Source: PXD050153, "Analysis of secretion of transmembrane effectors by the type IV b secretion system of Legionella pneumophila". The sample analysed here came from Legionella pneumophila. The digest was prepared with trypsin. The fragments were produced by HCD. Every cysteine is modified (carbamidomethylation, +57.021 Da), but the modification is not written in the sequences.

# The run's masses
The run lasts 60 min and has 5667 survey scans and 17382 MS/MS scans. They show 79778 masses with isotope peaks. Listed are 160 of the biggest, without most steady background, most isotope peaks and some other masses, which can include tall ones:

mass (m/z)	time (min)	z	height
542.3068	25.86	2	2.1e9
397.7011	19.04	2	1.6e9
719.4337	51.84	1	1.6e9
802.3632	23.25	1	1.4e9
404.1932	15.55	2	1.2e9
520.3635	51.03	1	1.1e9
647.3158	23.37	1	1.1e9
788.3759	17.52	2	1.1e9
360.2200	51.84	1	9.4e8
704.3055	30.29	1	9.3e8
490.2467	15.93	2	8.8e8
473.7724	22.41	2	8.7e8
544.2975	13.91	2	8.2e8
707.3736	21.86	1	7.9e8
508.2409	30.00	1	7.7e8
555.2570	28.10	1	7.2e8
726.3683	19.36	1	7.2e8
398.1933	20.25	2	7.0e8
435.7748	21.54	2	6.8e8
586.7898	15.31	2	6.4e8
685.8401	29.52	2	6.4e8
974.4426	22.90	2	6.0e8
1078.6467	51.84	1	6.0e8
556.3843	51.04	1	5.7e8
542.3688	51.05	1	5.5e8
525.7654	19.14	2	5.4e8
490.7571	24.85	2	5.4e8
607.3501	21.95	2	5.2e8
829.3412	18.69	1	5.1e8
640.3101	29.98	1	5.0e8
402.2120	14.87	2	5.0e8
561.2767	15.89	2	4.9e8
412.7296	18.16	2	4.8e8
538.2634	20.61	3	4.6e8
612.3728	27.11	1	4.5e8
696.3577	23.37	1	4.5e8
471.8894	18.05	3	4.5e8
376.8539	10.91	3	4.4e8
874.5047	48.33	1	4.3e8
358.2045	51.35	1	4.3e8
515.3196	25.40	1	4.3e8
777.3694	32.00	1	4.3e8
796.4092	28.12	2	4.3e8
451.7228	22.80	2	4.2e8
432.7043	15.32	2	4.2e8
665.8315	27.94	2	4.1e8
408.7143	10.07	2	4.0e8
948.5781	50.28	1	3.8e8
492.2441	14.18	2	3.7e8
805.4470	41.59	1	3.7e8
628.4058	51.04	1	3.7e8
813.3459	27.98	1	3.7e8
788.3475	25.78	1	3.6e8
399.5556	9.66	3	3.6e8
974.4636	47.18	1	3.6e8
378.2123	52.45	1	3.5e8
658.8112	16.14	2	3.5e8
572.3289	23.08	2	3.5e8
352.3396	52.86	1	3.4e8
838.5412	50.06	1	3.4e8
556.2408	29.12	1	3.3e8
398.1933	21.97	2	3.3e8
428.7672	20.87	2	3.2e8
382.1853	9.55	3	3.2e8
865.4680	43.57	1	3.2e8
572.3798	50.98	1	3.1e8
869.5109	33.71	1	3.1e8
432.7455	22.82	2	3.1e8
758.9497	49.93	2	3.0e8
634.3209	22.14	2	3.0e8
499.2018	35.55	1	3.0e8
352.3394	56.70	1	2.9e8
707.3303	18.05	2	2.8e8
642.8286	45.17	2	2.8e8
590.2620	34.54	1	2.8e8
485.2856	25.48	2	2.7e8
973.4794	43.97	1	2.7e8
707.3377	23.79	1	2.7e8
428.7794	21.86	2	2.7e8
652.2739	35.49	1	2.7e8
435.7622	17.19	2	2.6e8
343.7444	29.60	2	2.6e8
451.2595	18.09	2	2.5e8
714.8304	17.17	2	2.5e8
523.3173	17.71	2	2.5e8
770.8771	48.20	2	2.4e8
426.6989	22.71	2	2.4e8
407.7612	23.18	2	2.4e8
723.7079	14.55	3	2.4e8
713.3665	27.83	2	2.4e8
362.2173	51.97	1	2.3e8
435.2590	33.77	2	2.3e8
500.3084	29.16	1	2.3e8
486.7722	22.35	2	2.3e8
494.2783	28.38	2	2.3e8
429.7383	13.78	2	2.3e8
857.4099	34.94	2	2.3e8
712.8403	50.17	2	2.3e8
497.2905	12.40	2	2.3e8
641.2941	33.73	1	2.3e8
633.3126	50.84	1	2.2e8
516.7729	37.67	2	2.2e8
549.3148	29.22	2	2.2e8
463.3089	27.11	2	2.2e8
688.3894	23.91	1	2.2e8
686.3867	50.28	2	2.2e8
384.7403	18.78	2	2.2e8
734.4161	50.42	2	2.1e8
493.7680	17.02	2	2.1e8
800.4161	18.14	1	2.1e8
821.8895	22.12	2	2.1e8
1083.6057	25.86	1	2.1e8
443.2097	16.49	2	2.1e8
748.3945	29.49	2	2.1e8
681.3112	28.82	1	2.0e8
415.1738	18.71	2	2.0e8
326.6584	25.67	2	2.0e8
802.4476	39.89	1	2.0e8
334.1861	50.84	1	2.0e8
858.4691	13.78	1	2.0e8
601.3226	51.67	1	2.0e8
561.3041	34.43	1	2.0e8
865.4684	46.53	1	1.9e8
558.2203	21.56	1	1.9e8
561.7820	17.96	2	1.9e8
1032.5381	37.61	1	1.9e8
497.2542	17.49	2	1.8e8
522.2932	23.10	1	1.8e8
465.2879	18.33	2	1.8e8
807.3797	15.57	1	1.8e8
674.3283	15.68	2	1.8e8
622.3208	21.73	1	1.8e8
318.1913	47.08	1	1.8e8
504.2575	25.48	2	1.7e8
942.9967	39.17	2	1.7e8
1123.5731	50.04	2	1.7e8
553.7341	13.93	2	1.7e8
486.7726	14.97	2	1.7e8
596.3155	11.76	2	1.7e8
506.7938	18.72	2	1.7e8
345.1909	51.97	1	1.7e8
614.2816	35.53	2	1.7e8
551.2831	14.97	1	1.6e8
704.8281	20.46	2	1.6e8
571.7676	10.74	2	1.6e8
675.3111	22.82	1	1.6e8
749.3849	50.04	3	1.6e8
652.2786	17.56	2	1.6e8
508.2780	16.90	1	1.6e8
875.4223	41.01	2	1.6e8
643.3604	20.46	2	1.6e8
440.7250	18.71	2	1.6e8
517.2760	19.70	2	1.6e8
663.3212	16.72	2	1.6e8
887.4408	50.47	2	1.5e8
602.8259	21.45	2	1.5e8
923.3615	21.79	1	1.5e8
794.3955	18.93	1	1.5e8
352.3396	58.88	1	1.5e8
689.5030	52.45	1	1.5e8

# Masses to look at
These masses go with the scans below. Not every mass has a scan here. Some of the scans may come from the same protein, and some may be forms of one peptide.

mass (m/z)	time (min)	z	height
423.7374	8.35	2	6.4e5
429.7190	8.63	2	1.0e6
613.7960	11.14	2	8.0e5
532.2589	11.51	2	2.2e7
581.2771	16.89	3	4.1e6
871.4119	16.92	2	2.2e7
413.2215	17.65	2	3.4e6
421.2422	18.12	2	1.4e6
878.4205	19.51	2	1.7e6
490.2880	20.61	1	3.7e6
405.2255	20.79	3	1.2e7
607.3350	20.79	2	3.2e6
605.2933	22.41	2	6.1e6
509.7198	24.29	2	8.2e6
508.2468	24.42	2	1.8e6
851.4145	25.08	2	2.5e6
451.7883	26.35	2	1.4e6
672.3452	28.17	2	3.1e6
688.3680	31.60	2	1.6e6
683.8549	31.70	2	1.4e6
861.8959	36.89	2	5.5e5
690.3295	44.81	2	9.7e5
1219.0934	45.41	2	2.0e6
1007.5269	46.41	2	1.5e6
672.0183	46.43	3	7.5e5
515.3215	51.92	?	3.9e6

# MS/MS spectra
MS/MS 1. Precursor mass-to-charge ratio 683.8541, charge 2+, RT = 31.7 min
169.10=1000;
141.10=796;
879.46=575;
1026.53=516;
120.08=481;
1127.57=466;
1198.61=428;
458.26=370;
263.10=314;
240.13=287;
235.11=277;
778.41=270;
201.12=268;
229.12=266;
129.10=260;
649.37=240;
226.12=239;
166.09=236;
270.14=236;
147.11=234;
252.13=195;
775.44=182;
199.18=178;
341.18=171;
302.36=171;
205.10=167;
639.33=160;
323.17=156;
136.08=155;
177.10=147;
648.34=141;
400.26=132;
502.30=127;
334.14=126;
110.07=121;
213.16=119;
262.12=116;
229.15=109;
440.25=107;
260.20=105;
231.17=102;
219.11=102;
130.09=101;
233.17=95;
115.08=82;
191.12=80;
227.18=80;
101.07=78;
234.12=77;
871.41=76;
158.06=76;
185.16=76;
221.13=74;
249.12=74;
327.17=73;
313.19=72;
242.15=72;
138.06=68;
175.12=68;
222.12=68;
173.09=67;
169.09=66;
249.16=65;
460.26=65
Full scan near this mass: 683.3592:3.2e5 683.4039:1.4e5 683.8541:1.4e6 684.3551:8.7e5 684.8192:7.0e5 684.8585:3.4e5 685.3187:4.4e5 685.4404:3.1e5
Peak identities:
| m/z | ion |
|---|---|
| 147.11 | y1 +K |
| 260.20 | y2 +L |
| 502.30 | y4 +NQ |
| 649.37 | y5 +F |
| 778.41 | y6 +E |
| 879.46 | y7 +T |
| 1026.53 | y8 +F |
| 1127.57 | y9 +T |
| 1198.61 | y10 +A |
| 648.34 | y11++ +P |
| 169.10 | b2 +AP |
| 240.13 | b3 +A |
| 341.18 | b4 +T |
| 129.10 | y1-H2O |
| 130.09 | y1-NH3 |
| 639.33 | y11-H2O++ |
| 222.12 | b3-H2O |
| 323.17 | b4-H2O |
| 141.10 | a2 |
| 313.19 | a4 |
| 173.09 | int(AT) |
| 221.13 | int(TF-CO) |
| 234.12 | int(FN-CO) |
| 242.15 | int(QL) |
| 249.12 | int(TF) |
| 252.13 | int(PAT-H2O) |
| 262.12 | int(FN) |
| 270.14 | int(PAT) |
| 101.07 | imm Q |
| 120.08 | imm F |
Putative peptide: APATFTEFNQLK 99%

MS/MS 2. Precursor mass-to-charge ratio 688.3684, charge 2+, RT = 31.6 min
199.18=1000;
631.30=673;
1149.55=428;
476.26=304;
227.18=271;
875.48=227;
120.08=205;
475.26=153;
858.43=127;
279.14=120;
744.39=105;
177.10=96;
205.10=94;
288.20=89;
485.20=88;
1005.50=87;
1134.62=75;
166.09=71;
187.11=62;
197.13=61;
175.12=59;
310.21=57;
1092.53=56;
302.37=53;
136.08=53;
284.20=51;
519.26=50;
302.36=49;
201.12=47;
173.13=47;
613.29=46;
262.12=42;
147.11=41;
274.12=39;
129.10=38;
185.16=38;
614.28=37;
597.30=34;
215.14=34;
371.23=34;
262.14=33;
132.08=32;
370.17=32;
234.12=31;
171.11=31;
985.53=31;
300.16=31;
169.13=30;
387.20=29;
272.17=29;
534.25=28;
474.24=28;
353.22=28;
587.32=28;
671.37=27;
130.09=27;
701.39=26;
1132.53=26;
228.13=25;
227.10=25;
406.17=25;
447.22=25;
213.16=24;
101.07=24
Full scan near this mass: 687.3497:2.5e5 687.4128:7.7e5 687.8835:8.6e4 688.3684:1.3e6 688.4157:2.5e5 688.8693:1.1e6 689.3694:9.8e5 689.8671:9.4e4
Peak identities:
| m/z | ion |
|---|---|
| 147.11 | y1 +K |
| 262.14 | y2 +D |
| 447.22 | y4 +NA |
| 534.25 | y5 +S |
| 631.30 | y6 +P |
| 744.39 | y7 +L |
| 858.43 | y8 +N |
| 1005.50 | y9 +F |
| 1092.53 | y10 +S |
| 1149.55 | y11 +G |
| 227.18 | b2 +LI |
| 284.20 | b3 +G |
| 371.23 | b4 +S |
| 129.10 | y1-H2O |
| 130.09 | y1-NH3 |
| 613.29 | y6-H2O |
| 614.28 | y6-NH3 |
| 1132.53 | y11-NH3 |
| 353.22 | b4-H2O |
| 199.18 | a2 |
| 171.11 | int(IG) |
| 228.13 | int(NL) |
| 234.12 | int(FN-CO) |
| 262.12 | int(FN) |
| 370.17 | int(PSNA) |
| 406.17 | int(GSFN) |
| 485.20 | int(PSNAD) |
| 120.08 | imm F |
Putative peptide: LIGSFNLPSNADK 99%

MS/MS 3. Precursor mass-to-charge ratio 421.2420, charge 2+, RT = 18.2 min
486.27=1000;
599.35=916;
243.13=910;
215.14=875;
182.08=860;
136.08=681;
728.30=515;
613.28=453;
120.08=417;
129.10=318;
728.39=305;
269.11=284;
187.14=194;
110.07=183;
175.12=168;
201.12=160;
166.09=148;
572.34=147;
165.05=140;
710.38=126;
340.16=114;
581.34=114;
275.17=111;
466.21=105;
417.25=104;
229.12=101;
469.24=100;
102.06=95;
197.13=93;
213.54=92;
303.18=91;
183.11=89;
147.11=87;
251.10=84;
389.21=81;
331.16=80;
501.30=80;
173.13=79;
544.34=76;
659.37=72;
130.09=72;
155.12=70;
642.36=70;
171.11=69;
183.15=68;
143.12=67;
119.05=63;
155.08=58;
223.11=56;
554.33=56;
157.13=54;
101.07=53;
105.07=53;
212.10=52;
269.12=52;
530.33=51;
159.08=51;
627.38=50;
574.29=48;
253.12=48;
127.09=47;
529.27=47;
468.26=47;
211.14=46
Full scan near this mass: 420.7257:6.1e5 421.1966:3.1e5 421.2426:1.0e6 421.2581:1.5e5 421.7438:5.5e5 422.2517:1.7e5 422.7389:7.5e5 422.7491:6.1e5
Peak identities:
| m/z | ion |
|---|---|
| 147.11 | y1 +K |
| 275.17 | y3 +GA |
| 389.21 | y4 +N |
| 486.27 | y5 +P |
| 599.35 | y6 +L |
| 728.39 | y7 +E |
| 243.13 | b2 +LE |
| 129.10 | y1-H2O |
| 130.09 | y1-NH3 |
| 201.12 | y2-NH3 |
| 469.24 | y5-NH3 |
| 710.38 | y7-H2O |
| 215.14 | a2 |
| 269.12 | int(PNG) |
| 340.16 | int(PNGA) |
| 102.06 | imm E |
Putative peptide: LELPNGAK 99%

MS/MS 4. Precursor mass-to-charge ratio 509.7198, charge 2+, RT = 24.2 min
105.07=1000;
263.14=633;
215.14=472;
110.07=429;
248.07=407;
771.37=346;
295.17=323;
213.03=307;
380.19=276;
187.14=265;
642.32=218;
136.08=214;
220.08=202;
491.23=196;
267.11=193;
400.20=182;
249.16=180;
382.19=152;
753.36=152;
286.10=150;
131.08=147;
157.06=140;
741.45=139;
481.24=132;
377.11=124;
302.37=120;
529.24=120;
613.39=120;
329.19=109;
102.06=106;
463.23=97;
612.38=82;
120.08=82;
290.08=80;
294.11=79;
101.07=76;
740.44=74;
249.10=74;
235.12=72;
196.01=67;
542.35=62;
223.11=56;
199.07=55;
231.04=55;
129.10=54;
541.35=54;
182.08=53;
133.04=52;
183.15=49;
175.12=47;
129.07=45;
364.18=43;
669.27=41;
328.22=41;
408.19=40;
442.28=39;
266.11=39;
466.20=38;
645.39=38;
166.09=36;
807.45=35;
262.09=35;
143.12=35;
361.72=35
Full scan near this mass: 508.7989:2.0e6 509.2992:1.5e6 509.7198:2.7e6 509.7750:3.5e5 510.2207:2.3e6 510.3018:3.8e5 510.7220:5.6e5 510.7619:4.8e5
Peak identities: -
Putative peptide: unassigned

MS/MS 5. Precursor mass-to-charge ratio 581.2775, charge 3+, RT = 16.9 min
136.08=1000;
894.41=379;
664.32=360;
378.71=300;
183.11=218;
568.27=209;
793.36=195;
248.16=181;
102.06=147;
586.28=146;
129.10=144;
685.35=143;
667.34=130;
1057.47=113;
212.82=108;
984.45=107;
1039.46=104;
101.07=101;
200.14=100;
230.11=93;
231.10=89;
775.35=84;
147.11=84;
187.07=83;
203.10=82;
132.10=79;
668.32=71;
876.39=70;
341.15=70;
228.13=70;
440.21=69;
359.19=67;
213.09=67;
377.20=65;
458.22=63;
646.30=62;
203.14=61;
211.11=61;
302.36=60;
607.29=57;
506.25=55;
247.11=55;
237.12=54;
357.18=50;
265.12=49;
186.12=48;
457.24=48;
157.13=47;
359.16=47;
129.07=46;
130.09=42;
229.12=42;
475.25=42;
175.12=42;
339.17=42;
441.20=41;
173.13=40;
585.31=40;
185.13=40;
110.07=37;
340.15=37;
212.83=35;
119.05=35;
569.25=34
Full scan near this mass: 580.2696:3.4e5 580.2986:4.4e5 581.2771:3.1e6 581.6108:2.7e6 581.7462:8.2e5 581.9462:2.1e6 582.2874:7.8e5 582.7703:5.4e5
Peak identities:
| m/z | ion |
|---|---|
| 147.11 | y1 +K |
| 248.16 | y2 +T |
| 377.20 | y3 +E |
| 506.25 | y4 +E |
| 607.29 | y5 +T |
| 664.32 | y6 +G |
| 793.36 | y7 +E |
| 894.41 | y8 +T |
| 1057.47 | y9 +Y |
| 228.13 | b2 +QV |
| 357.18 | b3 +E |
| 458.22 | b4 +T |
| 586.28 | b5 +Q |
| 685.35 | b6 +V |
| 129.10 | y1-H2O |
| 130.09 | y1-NH3 |
| 359.19 | y3-H2O |
| 646.30 | y6-H2O |
| 775.35 | y7-H2O |
| 876.39 | y8-H2O |
| 1039.46 | y9-H2O |
| 211.11 | b2-NH3 |
| 339.17 | b3-H2O |
| 340.15 | b3-NH3 |
| 440.21 | b4-H2O |
| 441.20 | b4-NH3 |
| 568.27 | b5-H2O |
| 569.25 | b5-NH3 |
| 667.34 | b6-H2O |
| 668.32 | b6-NH3 |
| 101.07 | a1 |
| 200.14 | a2 |
| 187.07 | int(EG) |
| 203.10 | int(ET-CO) |
| 213.09 | int(ET-H2O) |
| 229.12 | int(VE) |
| 230.11 | int(TQ) |
| 231.10 | int(ET) |
| 237.12 | int(YT-CO) |
| 247.11 | int(YT-H2O) |
| 265.12 | int(YT) |
| 341.15 | int(ETQ-H2O) |
| 359.16 | int(ETQ) |
| 102.06 | imm E |
| 136.08 | imm Y |
Putative peptide: QVETQVYTEGTEETK 99%

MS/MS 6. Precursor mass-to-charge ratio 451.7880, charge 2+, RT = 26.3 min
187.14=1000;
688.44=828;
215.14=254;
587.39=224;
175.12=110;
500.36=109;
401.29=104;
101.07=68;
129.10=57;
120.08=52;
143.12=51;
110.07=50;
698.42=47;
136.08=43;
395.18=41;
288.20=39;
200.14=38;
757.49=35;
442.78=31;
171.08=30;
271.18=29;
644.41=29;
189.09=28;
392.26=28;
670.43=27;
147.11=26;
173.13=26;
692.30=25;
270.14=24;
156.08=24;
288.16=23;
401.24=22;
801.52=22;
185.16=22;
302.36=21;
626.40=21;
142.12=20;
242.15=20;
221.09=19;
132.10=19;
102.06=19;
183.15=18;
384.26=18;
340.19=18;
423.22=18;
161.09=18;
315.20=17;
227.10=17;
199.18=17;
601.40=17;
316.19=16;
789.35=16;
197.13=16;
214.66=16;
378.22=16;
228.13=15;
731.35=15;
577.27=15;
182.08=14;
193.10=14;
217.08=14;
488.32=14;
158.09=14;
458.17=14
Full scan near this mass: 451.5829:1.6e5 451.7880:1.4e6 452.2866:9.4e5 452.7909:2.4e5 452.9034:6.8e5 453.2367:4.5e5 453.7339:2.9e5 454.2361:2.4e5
Peak identities:
| m/z | ion |
|---|---|
| 175.12 | y1 +R |
| 288.20 | y2 +I |
| 401.29 | y3 +I |
| 500.36 | y4 +V |
| 587.39 | y5 +S |
| 688.44 | y6 +T |
| 801.52 | y7 +L |
| 215.14 | b2 +TL |
| 316.19 | b3 +T |
| 158.09 | y1-NH3 |
| 271.18 | y2-NH3 |
| 384.26 | y3-NH3 |
| 670.43 | y6-H2O |
| 392.26 | y7-H2O++ |
| 197.13 | b2-H2O |
| 187.14 | a2 |
| 442.78 | parent-H2O++ |
| 161.09 | int(TS-CO) |
| 171.08 | int(TS-H2O) |
| 189.09 | int(TS) |
| 270.14 | int(TSV-H2O) |
| 288.16 | int(TSV) |
| 401.24 | int(LTSV) |
Putative peptide: TLTSVIIR 99%

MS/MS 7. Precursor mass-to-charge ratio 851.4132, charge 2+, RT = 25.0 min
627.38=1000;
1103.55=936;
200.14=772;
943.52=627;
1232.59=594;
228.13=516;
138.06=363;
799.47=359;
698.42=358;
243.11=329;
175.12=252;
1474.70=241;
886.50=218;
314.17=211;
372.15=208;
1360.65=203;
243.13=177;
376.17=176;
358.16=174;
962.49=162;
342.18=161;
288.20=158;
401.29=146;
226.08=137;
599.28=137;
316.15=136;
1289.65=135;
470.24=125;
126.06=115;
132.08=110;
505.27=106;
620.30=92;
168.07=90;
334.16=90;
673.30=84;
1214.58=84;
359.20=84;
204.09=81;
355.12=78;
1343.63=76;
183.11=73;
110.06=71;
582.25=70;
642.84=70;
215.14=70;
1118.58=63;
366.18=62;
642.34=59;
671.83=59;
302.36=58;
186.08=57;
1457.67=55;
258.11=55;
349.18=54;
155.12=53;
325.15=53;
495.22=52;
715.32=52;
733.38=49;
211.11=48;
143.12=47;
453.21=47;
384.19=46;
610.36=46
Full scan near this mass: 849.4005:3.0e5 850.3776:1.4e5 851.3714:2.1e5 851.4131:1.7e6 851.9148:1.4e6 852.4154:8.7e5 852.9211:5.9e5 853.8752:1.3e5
Peak identities: -
Putative peptide: unidentified

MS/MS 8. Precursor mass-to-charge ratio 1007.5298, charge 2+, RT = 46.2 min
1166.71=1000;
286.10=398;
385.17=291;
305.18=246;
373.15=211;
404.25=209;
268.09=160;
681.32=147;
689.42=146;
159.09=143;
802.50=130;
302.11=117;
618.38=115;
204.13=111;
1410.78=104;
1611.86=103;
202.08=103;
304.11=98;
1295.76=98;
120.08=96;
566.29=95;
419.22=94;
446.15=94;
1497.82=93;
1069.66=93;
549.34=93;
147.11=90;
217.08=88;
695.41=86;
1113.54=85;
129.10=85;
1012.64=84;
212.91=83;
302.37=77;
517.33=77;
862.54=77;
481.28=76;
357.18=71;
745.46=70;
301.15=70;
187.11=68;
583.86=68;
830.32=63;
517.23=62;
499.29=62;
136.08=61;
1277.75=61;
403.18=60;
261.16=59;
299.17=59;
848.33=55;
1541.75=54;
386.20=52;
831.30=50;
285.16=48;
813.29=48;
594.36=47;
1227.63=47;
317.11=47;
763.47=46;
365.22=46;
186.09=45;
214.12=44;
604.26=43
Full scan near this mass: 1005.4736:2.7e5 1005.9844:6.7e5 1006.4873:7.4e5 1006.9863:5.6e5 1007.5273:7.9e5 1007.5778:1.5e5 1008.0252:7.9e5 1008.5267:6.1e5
Peak identities:
| m/z | ion |
|---|---|
| 147.11 | y1 +K |
| 204.13 | y2 +G |
| 305.18 | y3 +T |
| 404.25 | y4 +V |
| 517.33 | y5 +I |
| 618.38 | y6 +T |
| 689.42 | y7 +A |
| 802.50 | y8 +L |
| 1012.64 | y10 +PI |
| 1069.66 | y11 +G |
| 1166.71 | y12 +P |
| 583.86 | y12++ |
| 1295.76 | y13 +E |
| 1410.78 | y14 +D |
| 1497.82 | y15 +S |
| 1611.86 | y16 +N |
| 217.08 | b2 +DT |
| 304.11 | b3 +S |
| 403.18 | b4 +V |
| 517.23 | b5 +N |
| 604.26 | b6 +S |
| 848.33 | b8 +DE |
| 129.10 | y1-H2O |
| 187.11 | y2-NH3 |
| 1277.75 | y13-H2O |
| 286.10 | b3-H2O |
| 385.17 | b4-H2O |
| 830.32 | b8-H2O |
| 831.30 | b8-NH3 |
| 202.08 | int(NS) |
| 214.12 | int(VN) |
| 301.15 | int(SVN) |
| 317.11 | int(NSD) |
| 365.22 | int(PGPI) |
| 446.15 | int(NSDE) |
| 549.34 | int(PGPILA) |
Putative peptide: DTSVNSDEPGPILATIVTGK 90%

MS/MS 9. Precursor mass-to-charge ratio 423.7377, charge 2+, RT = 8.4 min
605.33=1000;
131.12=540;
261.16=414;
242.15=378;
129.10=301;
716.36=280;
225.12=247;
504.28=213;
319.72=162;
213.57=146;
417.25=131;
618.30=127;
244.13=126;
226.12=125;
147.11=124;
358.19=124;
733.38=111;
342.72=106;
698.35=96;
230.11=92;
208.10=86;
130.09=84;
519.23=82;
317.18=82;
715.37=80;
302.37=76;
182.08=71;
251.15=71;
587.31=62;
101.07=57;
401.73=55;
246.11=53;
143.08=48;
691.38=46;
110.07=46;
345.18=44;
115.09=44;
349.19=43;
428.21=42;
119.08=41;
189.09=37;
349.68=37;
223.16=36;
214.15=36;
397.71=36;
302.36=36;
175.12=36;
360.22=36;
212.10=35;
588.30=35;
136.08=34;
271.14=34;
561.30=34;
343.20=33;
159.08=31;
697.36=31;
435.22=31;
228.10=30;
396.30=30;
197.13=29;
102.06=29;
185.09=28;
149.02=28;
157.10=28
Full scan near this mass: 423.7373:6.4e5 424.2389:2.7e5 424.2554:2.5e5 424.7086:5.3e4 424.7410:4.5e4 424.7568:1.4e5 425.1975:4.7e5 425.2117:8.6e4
Peak identities:
| m/z | ion |
|---|---|
| 147.11 | y1 +K |
| 261.16 | y2 +N |
| 360.22 | y3 +V |
| 417.25 | y4 +G |
| 504.28 | y5 +S |
| 605.33 | y6 +T |
| 733.38 | y7 +Q |
| 242.15 | b2 +LQ |
| 343.20 | b3 +T |
| 129.10 | y1-H2O |
| 130.09 | y1-NH3 |
| 244.13 | y2-NH3 |
| 587.31 | y6-H2O |
| 588.30 | y6-NH3 |
| 715.37 | y7-H2O |
| 716.36 | y7-NH3 |
| 358.19 | y7-H2O++ |
| 225.12 | b2-NH3 |
| 214.15 | a2 |
| 157.10 | int(GV) |
| 189.09 | int(TS) |
| 212.10 | int(QT-H2O) |
| 228.10 | int(TSG-H2O) |
| 230.11 | int(QT) |
| 246.11 | int(TSG) |
| 271.14 | int(GVN) |
| 345.18 | int(TSGV) |
| 101.07 | imm Q |
Putative peptide: LQTSGVNK 99%

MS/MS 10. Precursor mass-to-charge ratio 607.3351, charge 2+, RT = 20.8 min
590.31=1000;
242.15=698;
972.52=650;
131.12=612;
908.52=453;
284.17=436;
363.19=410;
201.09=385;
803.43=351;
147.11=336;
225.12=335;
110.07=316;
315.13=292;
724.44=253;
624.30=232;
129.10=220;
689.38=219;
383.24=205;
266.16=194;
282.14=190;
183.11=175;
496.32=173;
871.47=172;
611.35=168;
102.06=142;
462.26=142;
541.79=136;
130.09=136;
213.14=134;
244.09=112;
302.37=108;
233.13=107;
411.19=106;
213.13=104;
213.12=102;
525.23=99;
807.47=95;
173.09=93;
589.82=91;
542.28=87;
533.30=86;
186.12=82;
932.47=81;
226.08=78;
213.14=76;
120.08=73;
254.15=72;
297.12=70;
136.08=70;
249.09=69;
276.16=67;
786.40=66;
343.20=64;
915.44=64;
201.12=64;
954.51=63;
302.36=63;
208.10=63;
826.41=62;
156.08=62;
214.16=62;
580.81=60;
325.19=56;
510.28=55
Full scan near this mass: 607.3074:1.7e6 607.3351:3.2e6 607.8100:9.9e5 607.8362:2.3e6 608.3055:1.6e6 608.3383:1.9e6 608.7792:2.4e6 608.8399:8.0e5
Peak identities:
| m/z | ion |
|---|---|
| 147.11 | y1 +K |
| 284.17 | y2 +H |
| 383.24 | y3 +V |
| 496.32 | y4 +I |
| 611.35 | y5 +D |
| 724.44 | y6 +L |
| 871.47 | y7 +M[Oxidation] |
| 972.52 | y8 +T |
| 242.15 | b2 +LQ |
| 343.20 | b3 +T |
| 129.10 | y1-H2O |
| 130.09 | y1-NH3 |
| 266.16 | y2-H2O |
| 807.47 | y7-CH4SO |
| 908.52 | y8-CH4SO |
| 954.51 | y8-H2O |
| 541.79 | y9-H2O++ |
| 542.28 | y9-NH3++ |
| 225.12 | b2-NH3 |
| 325.19 | b3-H2O |
| 214.16 | a2 |
| 110.07 | imm H |
Putative peptide: LQTM[Oxidation]LDIVHK 99%

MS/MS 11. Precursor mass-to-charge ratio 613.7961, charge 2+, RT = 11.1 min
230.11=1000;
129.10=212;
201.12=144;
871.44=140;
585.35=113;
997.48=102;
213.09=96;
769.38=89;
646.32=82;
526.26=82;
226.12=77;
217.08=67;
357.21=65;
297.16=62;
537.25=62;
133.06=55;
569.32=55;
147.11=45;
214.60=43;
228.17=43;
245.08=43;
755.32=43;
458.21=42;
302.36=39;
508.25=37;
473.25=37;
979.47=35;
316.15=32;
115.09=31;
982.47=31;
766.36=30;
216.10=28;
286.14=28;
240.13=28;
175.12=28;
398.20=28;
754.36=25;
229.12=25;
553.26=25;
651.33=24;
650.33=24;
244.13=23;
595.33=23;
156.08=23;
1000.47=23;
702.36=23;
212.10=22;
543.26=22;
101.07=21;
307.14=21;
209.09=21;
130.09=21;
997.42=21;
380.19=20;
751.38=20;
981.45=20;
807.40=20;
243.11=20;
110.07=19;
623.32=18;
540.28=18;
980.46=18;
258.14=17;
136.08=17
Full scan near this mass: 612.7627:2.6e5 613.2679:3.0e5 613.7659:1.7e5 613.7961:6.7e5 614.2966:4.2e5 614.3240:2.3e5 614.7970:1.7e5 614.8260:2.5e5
Peak identities:
| m/z | ion |
|---|---|
| 133.06 | y1 +N |
| 230.11 | y2 +P |
| 458.21 | y4 +PM |
| 244.13 | b2 +DK |
| 540.28 | b5 +PAQ |
| 769.38 | b7 +TQ |
| 997.48 | b9 +PM |
| 212.10 | y2-H2O |
| 213.09 | y2-NH3 |
| 226.12 | b2-H2O |
| 623.32 | b6-H2O |
| 751.38 | b7-H2O |
| 979.47 | b9-H2O |
| 980.46 | b9-NH3 |
| 297.16 | int(PAQ) |
| 398.20 | int(PAQT) |
| 526.26 | int(PAQTQ) |
| 101.07 | imm Q |
Putative peptide: DKPAQTQPMPN 99%

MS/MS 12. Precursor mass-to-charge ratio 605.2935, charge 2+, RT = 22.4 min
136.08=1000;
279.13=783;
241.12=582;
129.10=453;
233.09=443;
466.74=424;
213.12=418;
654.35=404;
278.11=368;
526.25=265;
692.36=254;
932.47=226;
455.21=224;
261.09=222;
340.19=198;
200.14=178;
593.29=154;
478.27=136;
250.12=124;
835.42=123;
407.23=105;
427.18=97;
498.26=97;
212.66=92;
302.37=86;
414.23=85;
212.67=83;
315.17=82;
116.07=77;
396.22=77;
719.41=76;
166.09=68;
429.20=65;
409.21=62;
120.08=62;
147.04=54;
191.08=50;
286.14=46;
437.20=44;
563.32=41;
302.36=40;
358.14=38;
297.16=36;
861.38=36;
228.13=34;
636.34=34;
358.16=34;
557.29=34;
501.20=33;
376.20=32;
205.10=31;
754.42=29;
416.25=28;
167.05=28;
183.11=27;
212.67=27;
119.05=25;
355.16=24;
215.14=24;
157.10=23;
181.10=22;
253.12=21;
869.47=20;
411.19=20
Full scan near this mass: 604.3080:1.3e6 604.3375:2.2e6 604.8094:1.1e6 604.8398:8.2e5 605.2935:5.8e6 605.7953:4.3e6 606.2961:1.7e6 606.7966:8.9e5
Peak identities: -
Putative peptide: not identified

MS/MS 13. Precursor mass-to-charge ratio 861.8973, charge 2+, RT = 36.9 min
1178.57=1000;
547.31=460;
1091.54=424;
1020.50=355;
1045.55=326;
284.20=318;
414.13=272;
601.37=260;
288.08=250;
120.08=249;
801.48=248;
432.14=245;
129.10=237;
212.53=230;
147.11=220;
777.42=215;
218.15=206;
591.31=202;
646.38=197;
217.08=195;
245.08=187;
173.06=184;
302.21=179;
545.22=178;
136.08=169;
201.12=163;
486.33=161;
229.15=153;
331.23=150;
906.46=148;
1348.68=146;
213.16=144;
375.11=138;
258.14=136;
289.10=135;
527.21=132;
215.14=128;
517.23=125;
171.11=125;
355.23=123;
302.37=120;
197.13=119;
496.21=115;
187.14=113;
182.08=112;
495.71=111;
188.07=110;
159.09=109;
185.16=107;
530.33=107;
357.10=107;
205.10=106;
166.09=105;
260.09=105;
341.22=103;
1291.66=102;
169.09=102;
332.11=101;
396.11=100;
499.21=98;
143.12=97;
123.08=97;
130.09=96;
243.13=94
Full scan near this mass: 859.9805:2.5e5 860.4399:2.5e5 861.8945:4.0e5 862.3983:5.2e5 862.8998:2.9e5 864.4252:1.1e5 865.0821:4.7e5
Peak identities:
| m/z | ion |
|---|---|
| 147.11 | y1 +K |
| 218.15 | y2 +A |
| 331.23 | y3 +L |
| 547.31 | y5 +SE |
| 646.38 | y6 +V |
| 777.42 | y7 +M |
| 906.46 | y8 +E |
| 1020.50 | y9 +N |
| 1091.54 | y10 +A |
| 1178.57 | y11 +S |
| 1291.66 | y12 +L |
| 1348.68 | y13 +G |
| 173.06 | b2 +DG |
| 288.08 | b3 +D |
| 375.11 | b4 +S |
| 432.14 | b5 +G |
| 545.22 | b6 +L |
| 129.10 | y1-H2O |
| 130.09 | y1-NH3 |
| 201.12 | y2-NH3 |
| 357.10 | b4-H2O |
| 414.13 | b5-H2O |
| 527.21 | b6-H2O |
| 260.09 | a3 |
| 517.23 | a6 |
| 143.12 | int(GL-CO) |
| 171.11 | int(GL) |
| 215.14 | int(EL-CO) |
| 217.08 | int(SE) |
| 243.13 | int(EL) |
| 258.14 | int(SGL) |
Putative peptide: DGDSGLSANEMVSELAK 99%

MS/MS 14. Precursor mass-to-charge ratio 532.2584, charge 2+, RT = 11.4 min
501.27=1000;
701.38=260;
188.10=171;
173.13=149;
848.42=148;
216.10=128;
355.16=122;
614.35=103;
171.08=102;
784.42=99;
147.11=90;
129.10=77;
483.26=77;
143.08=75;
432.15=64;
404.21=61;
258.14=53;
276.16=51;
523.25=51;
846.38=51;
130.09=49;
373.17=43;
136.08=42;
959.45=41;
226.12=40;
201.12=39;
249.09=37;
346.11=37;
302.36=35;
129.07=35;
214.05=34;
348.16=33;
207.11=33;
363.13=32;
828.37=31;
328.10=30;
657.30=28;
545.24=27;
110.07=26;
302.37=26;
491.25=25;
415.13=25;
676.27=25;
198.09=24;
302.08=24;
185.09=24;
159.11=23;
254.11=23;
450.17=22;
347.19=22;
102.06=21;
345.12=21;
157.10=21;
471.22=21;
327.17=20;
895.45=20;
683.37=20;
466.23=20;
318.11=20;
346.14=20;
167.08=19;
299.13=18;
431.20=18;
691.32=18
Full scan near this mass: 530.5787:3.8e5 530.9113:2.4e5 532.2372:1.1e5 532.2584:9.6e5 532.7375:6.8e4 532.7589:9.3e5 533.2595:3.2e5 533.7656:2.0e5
Peak identities:
| m/z | ion |
|---|---|
| 147.11 | y1 +K |
| 276.16 | y2 +E |
| 347.19 | y3 +A |
| 404.21 | y4 +G |
| 501.27 | y5 +P |
| 614.35 | y6 +I |
| 701.38 | y7 +S |
| 848.42 | y8 +M[Oxidation] |
| 216.10 | b2 +NT |
| 363.13 | b3 +M[Oxidation] |
| 450.17 | b4 +S |
| 129.10 | y1-H2O |
| 130.09 | y1-NH3 |
| 258.14 | y2-H2O |
| 483.26 | y5-H2O |
| 683.37 | y7-H2O |
| 784.42 | y8-CH4SO |
| 466.23 | y9-H2O++ |
| 198.09 | b2-H2O |
| 299.13 | b3-CH4SO |
| 345.12 | b3-H2O |
| 346.11 | b3-NH3 |
| 432.15 | b4-H2O |
| 545.24 | b5-H2O |
| 188.10 | a2 |
| 523.25 | parent-H2O++ |
| 129.07 | int(GA) |
| 173.13 | int(SI-CO) |
| 201.12 | int(SI) |
| 226.12 | int(PGA) |
| 249.09 | int(TM[Oxidation]) |
| 348.16 | int(M[Oxidation]SI) |
| 355.16 | int(PGAE) |
| 102.06 | imm E |
Putative peptide: NTM[Oxidation]SIPGAEK 99%

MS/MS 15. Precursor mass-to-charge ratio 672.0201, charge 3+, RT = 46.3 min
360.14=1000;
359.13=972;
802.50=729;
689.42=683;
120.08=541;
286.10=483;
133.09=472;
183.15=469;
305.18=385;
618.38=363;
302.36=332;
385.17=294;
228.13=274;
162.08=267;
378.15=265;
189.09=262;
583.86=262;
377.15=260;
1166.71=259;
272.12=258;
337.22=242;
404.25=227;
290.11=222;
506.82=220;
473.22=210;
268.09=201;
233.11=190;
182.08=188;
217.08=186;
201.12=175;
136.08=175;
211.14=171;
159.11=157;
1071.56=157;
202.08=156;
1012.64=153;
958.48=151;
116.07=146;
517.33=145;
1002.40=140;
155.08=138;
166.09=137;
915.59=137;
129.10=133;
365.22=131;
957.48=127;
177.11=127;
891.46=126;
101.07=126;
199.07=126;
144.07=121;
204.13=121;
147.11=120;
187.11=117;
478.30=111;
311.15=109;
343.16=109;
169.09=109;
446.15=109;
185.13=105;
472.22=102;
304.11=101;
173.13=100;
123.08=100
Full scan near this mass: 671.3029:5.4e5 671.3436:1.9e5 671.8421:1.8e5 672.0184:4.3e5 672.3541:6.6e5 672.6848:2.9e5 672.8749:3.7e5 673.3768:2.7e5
The same neutral mass as scan 8, at another charge and at about the same time. Shared peaks include that scan's y4, y5, y6, y7, y8, y10, y12 and y12++.
Peak identities:
| m/z | ion |
|---|---|
| 147.11 | y1 +K |
| 204.13 | y2 +G |
| 305.18 | y3 +T |
| 404.25 | y4 +V |
| 517.33 | y5 +I |
| 618.38 | y6 +T |
| 689.42 | y7 +A |
| 802.50 | y8 +L |
| 915.59 | y9 +I |
| 1012.64 | y10 +P |
| 506.82 | y10++ |
| 1166.71 | y12 +PG |
| 583.86 | y12++ |
| 217.08 | b2 +DT |
| 304.11 | b3 +S |
| 1002.40 | b10 |
| 129.10 | y1-H2O |
| 187.11 | y2-NH3 |
| 199.07 | b2-H2O |
| 286.10 | b3-H2O |
| 385.17 | b4-H2O |
| 189.09 | a2 |
| 365.22 | int(PGPI) |
| 446.15 | int(NSDE) |
| 478.30 | int(PGPIL) |
Putative peptide: DTSVNSDEPGPILATIVTGK 99%

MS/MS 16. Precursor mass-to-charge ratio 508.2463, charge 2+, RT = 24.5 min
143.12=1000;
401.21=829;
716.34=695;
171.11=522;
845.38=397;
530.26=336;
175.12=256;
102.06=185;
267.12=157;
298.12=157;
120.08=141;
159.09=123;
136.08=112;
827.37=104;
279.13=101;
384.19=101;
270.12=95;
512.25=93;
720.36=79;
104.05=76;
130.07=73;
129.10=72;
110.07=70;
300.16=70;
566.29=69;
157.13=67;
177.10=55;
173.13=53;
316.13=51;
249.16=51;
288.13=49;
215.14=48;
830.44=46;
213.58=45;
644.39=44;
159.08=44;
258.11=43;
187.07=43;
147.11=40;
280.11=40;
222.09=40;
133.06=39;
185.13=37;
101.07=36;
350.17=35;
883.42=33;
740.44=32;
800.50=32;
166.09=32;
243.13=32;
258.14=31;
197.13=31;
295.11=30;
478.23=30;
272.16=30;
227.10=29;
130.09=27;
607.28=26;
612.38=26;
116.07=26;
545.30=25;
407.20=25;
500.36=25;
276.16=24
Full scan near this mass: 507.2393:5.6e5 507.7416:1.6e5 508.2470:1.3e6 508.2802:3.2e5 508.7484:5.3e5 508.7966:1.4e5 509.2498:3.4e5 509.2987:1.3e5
Peak identities:
| m/z | ion |
|---|---|
| 175.12 | y1 +R |
| 401.21 | y3 +PE |
| 530.26 | y4 +E |
| 716.34 | y5 +W |
| 845.38 | y6 +E |
| 171.11 | b2 +GL |
| 300.16 | b3 +E |
| 384.19 | y3-NH3 |
| 512.25 | y4-H2O |
| 827.37 | y6-H2O |
| 143.12 | a2 |
| 272.16 | a3 |
| 215.14 | int(LE-CO) |
| 227.10 | int(EP) |
| 243.13 | int(LE) |
| 288.13 | int(EW-CO) |
| 298.12 | int(EW-H2O) |
| 316.13 | int(EW) |
| 102.06 | imm E |
| 159.09 | imm W |
Putative peptide: GLEWEPER 99%

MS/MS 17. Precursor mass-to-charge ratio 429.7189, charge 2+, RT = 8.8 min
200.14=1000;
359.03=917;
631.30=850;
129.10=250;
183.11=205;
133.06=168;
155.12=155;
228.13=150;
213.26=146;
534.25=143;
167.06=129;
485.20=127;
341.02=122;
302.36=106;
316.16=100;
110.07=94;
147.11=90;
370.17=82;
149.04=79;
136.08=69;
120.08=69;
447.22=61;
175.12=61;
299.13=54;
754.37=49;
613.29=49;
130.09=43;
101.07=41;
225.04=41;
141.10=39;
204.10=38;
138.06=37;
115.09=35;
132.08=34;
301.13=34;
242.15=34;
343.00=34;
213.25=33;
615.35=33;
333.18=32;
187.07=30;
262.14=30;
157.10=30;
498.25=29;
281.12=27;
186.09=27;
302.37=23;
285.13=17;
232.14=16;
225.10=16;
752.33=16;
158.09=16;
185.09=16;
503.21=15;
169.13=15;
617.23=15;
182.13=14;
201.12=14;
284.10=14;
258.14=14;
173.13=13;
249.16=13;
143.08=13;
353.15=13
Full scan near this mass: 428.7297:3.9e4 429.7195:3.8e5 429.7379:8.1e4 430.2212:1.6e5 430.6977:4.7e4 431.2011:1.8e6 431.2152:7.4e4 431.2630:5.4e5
Against scan 2, the neutral mass is about 517.30 Da lighter. Shared peaks include that scan's y1, y2, y4, y5 and y6.
Peak identities:
| m/z | ion |
|---|---|
| 147.11 | y1 +K |
| 262.14 | y2 +D |
| 333.18 | y3 +A |
| 447.22 | y4 +N |
| 534.25 | y5 +S |
| 631.30 | y6 +P |
| 316.16 | y6++ |
| 228.13 | b2 +NL |
| 129.10 | y1-H2O |
| 130.09 | y1-NH3 |
| 613.29 | y6-H2O |
| 200.14 | a2 |
| 157.10 | int(PS-CO) |
| 158.09 | int(NA-CO) |
| 185.09 | int(PS) |
| 186.09 | int(NA) |
| 187.07 | int(AD) |
| 281.12 | int(PSN-H2O) |
| 299.13 | int(PSN) |
| 370.17 | int(PSNA) |
| 485.20 | int(PSNAD) |
Putative peptide: NLPSNADK 99%

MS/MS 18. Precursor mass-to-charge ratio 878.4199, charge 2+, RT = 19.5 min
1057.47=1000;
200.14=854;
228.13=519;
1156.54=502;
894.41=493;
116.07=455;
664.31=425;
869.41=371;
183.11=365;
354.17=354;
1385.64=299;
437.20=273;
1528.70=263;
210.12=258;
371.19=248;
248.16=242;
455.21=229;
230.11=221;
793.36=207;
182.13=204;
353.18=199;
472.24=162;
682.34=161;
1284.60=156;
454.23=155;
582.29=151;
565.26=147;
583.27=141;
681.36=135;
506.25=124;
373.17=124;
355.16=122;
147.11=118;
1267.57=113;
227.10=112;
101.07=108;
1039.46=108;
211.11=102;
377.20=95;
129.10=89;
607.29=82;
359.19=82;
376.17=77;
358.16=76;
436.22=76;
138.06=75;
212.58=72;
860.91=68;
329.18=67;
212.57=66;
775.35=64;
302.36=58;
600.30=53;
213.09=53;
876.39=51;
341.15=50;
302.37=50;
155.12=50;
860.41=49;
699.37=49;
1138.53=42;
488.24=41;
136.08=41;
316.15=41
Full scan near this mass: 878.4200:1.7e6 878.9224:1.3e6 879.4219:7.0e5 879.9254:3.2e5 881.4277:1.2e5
Relative to scan 5, this peptide measures about 14.01 Da heavier. The peaks in common include that scan's y2, y3, y4, y5, y6, y7, y8 and y9. Shifted by that mass: scan 5's b3 to 371.19, b4 to 472.24, b5 to 600.30, b6 to 699.37.
Peak identities:
| m/z | ion |
|---|---|
| 147.11 | y1 +K |
| 248.16 | y2 +T |
| 377.20 | y3 +E |
| 506.25 | y4 +E |
| 607.29 | y5 +T |
| 664.31 | y6 +G |
| 793.36 | y7 +E |
| 894.41 | y8 +T |
| 1057.47 | y9 +Y |
| 1156.54 | y10 +V |
| 1284.60 | y11 +Q |
| 1385.64 | y12 +T |
| 1528.70 | y13 +E[Methyl] |
| 228.13 | b2 +QV |
| 371.19 | b3 +E[Methyl] |
| 472.24 | b4 +T |
| 600.30 | b5 +Q |
| 699.37 | b6 +V |
| 129.10 | y1-H2O |
| 359.19 | y3-H2O |
| 488.24 | y4-H2O |
| 775.35 | y7-H2O |
| 876.39 | y8-H2O |
| 1039.46 | y9-H2O |
| 1138.53 | y10-H2O |
| 1267.57 | y11-NH3 |
| 210.12 | b2-H2O |
| 211.11 | b2-NH3 |
| 353.18 | b3-H2O |
| 354.17 | b3-NH3 |
| 454.23 | b4-H2O |
| 455.21 | b4-NH3 |
| 582.29 | b5-H2O |
| 583.27 | b5-NH3 |
| 681.36 | b6-H2O |
| 682.34 | b6-NH3 |
| 101.07 | a1 |
| 200.14 | a2 |
| 869.41 | parent-H2O++ |
| 230.11 | int(TQ) |
| 329.18 | int(TQV) |
| 355.16 | int(E[Methyl]TQ-H2O) |
| 373.17 | int(E[Methyl]TQ) |
| 136.08 | imm Y |
Putative peptide: QVE[Methyl]TQVYTEGTEETK 90%

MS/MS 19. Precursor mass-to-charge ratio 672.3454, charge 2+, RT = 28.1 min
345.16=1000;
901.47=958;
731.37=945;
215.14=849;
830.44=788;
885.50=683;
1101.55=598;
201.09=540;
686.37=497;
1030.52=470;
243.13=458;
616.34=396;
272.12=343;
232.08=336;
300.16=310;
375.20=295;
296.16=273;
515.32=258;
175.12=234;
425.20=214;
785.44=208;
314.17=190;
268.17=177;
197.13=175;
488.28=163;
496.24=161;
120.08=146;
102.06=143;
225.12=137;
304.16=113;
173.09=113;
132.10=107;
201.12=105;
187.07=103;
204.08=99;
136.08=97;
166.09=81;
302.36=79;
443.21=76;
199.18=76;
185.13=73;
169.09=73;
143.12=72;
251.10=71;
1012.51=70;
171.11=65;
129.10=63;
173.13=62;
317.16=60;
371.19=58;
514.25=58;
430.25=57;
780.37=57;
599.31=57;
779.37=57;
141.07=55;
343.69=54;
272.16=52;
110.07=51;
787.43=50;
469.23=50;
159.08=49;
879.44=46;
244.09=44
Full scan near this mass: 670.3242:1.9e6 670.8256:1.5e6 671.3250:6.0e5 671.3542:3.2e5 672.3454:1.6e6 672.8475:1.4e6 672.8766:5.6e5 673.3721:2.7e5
Peak identities:
| m/z | ion |
|---|---|
| 175.12 | y1 +R |
| 304.16 | y2 +E |
| 375.20 | y3 +A |
| 488.28 | y4 +I |
| 616.34 | y5 +Q |
| 731.37 | y6 +D |
| 830.44 | y7 +V |
| 901.47 | y8 +A |
| 1030.52 | y9 +E |
| 1101.55 | y10 +A |
| 243.13 | b2 +EL |
| 314.17 | b3 +A |
| 443.21 | b4 +E |
| 514.25 | b5 +A |
| 599.31 | y5-NH3 |
| 1012.51 | y9-H2O |
| 225.12 | b2-H2O |
| 296.16 | b3-H2O |
| 425.20 | b4-H2O |
| 496.24 | b5-H2O |
| 102.06 | a1 |
| 215.14 | a2 |
| 143.12 | int(AV-CO) |
| 171.11 | int(AV) |
| 173.09 | int(AE-CO) |
| 185.13 | int(LA) |
| 201.09 | int(AE) |
| 244.09 | int(DQ) |
| 272.12 | int(AEA) |
| 300.16 | int(EAV) |
| 371.19 | int(AEAV) |
Putative peptide: ELAEAVDQIAER 99%

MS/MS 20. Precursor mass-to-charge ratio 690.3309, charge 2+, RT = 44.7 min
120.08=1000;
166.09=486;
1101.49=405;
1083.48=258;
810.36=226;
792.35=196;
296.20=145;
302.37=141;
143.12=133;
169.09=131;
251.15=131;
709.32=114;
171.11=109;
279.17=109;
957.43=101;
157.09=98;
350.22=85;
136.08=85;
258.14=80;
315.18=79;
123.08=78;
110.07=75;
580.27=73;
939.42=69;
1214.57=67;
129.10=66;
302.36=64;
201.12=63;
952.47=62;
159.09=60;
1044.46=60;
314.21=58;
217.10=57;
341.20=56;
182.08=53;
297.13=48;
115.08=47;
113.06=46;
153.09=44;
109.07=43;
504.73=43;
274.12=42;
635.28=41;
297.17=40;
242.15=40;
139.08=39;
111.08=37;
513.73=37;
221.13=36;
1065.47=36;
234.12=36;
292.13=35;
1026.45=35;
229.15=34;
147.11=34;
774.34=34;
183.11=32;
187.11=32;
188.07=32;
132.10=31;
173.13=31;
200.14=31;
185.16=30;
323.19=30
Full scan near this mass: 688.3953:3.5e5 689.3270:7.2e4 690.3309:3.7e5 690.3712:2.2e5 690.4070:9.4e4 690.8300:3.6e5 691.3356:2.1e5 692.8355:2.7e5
Peak identities:
| m/z | ion |
|---|---|
| 166.09 | y1 +F |
| 279.17 | y2 +L |
| 251.15 | b2 +LH |
| 350.22 | b3 +V |
| 580.27 | b5 +DD |
| 709.32 | b6 +E |
| 810.36 | b7 +T |
| 957.43 | b8 +F |
| 1044.46 | b9 +S |
| 1101.49 | b10 +G |
| 1214.57 | b11 +L |
| 792.35 | b7-H2O |
| 939.42 | b8-H2O |
| 1026.45 | b9-H2O |
| 513.73 | b9-H2O++ |
| 1083.48 | b10-H2O |
| 143.12 | int(GL-CO) |
| 171.11 | int(GL) |
| 258.14 | int(SGL) |
| 274.12 | int(FSG-H2O) |
| 292.13 | int(FSG) |
| 110.07 | imm H |
| 120.08 | imm F |
Putative peptide: LHVDDETFSGLF 99%

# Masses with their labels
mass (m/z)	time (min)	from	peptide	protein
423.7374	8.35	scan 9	LQTSGVNK	sppA
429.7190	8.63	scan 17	NLPSNADK	icmE
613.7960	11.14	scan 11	DKPAQTQPMPN	Lysosomal dipeptide transporter MFSD1 (A0AAN5PJ14)
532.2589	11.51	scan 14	NTM[Oxidation]SIPGAEK	icmE
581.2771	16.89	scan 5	QVETQVYTEGTEETK	icmE
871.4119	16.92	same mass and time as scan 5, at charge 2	QVETQVYTEGTEETK	icmE
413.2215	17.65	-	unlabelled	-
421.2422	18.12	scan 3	LELPNGAK	queH
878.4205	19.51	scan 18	QVE[Methyl]TQVYTEGTEETK	icmE
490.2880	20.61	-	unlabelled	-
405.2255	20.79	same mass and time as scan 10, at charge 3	LQTM[Oxidation]LDIVHK	sppA
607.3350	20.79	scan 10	LQTM[Oxidation]LDIVHK	sppA
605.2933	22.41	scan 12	unlabelled	-
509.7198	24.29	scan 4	unlabelled	-
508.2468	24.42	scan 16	GLEWEPER	queH
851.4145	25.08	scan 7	unlabelled	-
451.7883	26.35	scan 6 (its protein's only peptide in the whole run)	TLTSVIIR	ravI (rests on one peptide)
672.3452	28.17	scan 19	ELAEAVDQIAER	DNA starvation/stationary phase protection protein (A0A2S6F3C7)
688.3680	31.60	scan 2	LIGSFNLPSNADK	icmE
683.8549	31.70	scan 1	APATFTEFNQLK	DNA starvation/stationary phase protection protein (A0A2S6F3C7)
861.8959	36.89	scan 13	DGDSGLSANEMVSELAK	DNA starvation/stationary phase protection protein (A0A2S6F3C7)
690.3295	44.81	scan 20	LHVDDETFSGLF	sppA
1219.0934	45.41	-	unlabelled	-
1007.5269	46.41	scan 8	DTSVNSDEPGPILATIVTGK	icmE
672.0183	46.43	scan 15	DTSVNSDEPGPILATIVTGK	icmE
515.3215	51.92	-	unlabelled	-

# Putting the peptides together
- Scans 1, 13 and 19: 3 peptides of DNA starvation/stationary phase protection protein (C3928_04165, A0A2S6F3C7). These scans cover residues 47-58, 66-77 and 81-97 of its 146 residues.
- Scans 2, 5, 8, 14, 15, 17 and 18: 5 peptides of IcmE protein (icmE, O53087). These scans cover residues 814-828, 874-893, 899-911 and 917-926 of its 1048 residues.
- Scans 3 and 16: 2 peptides of Epoxyqueuosine reductase QueH (queH, A0A378KCI0). These scans cover residues 7-14 and 89-96 of its 220 residues.
- Scans 9, 10 and 20: 3 peptides of S49 family peptidase (sppA, A0A378K8U2). These scans cover residues 193-200, 217-226 and 240-251 of its 318 residues.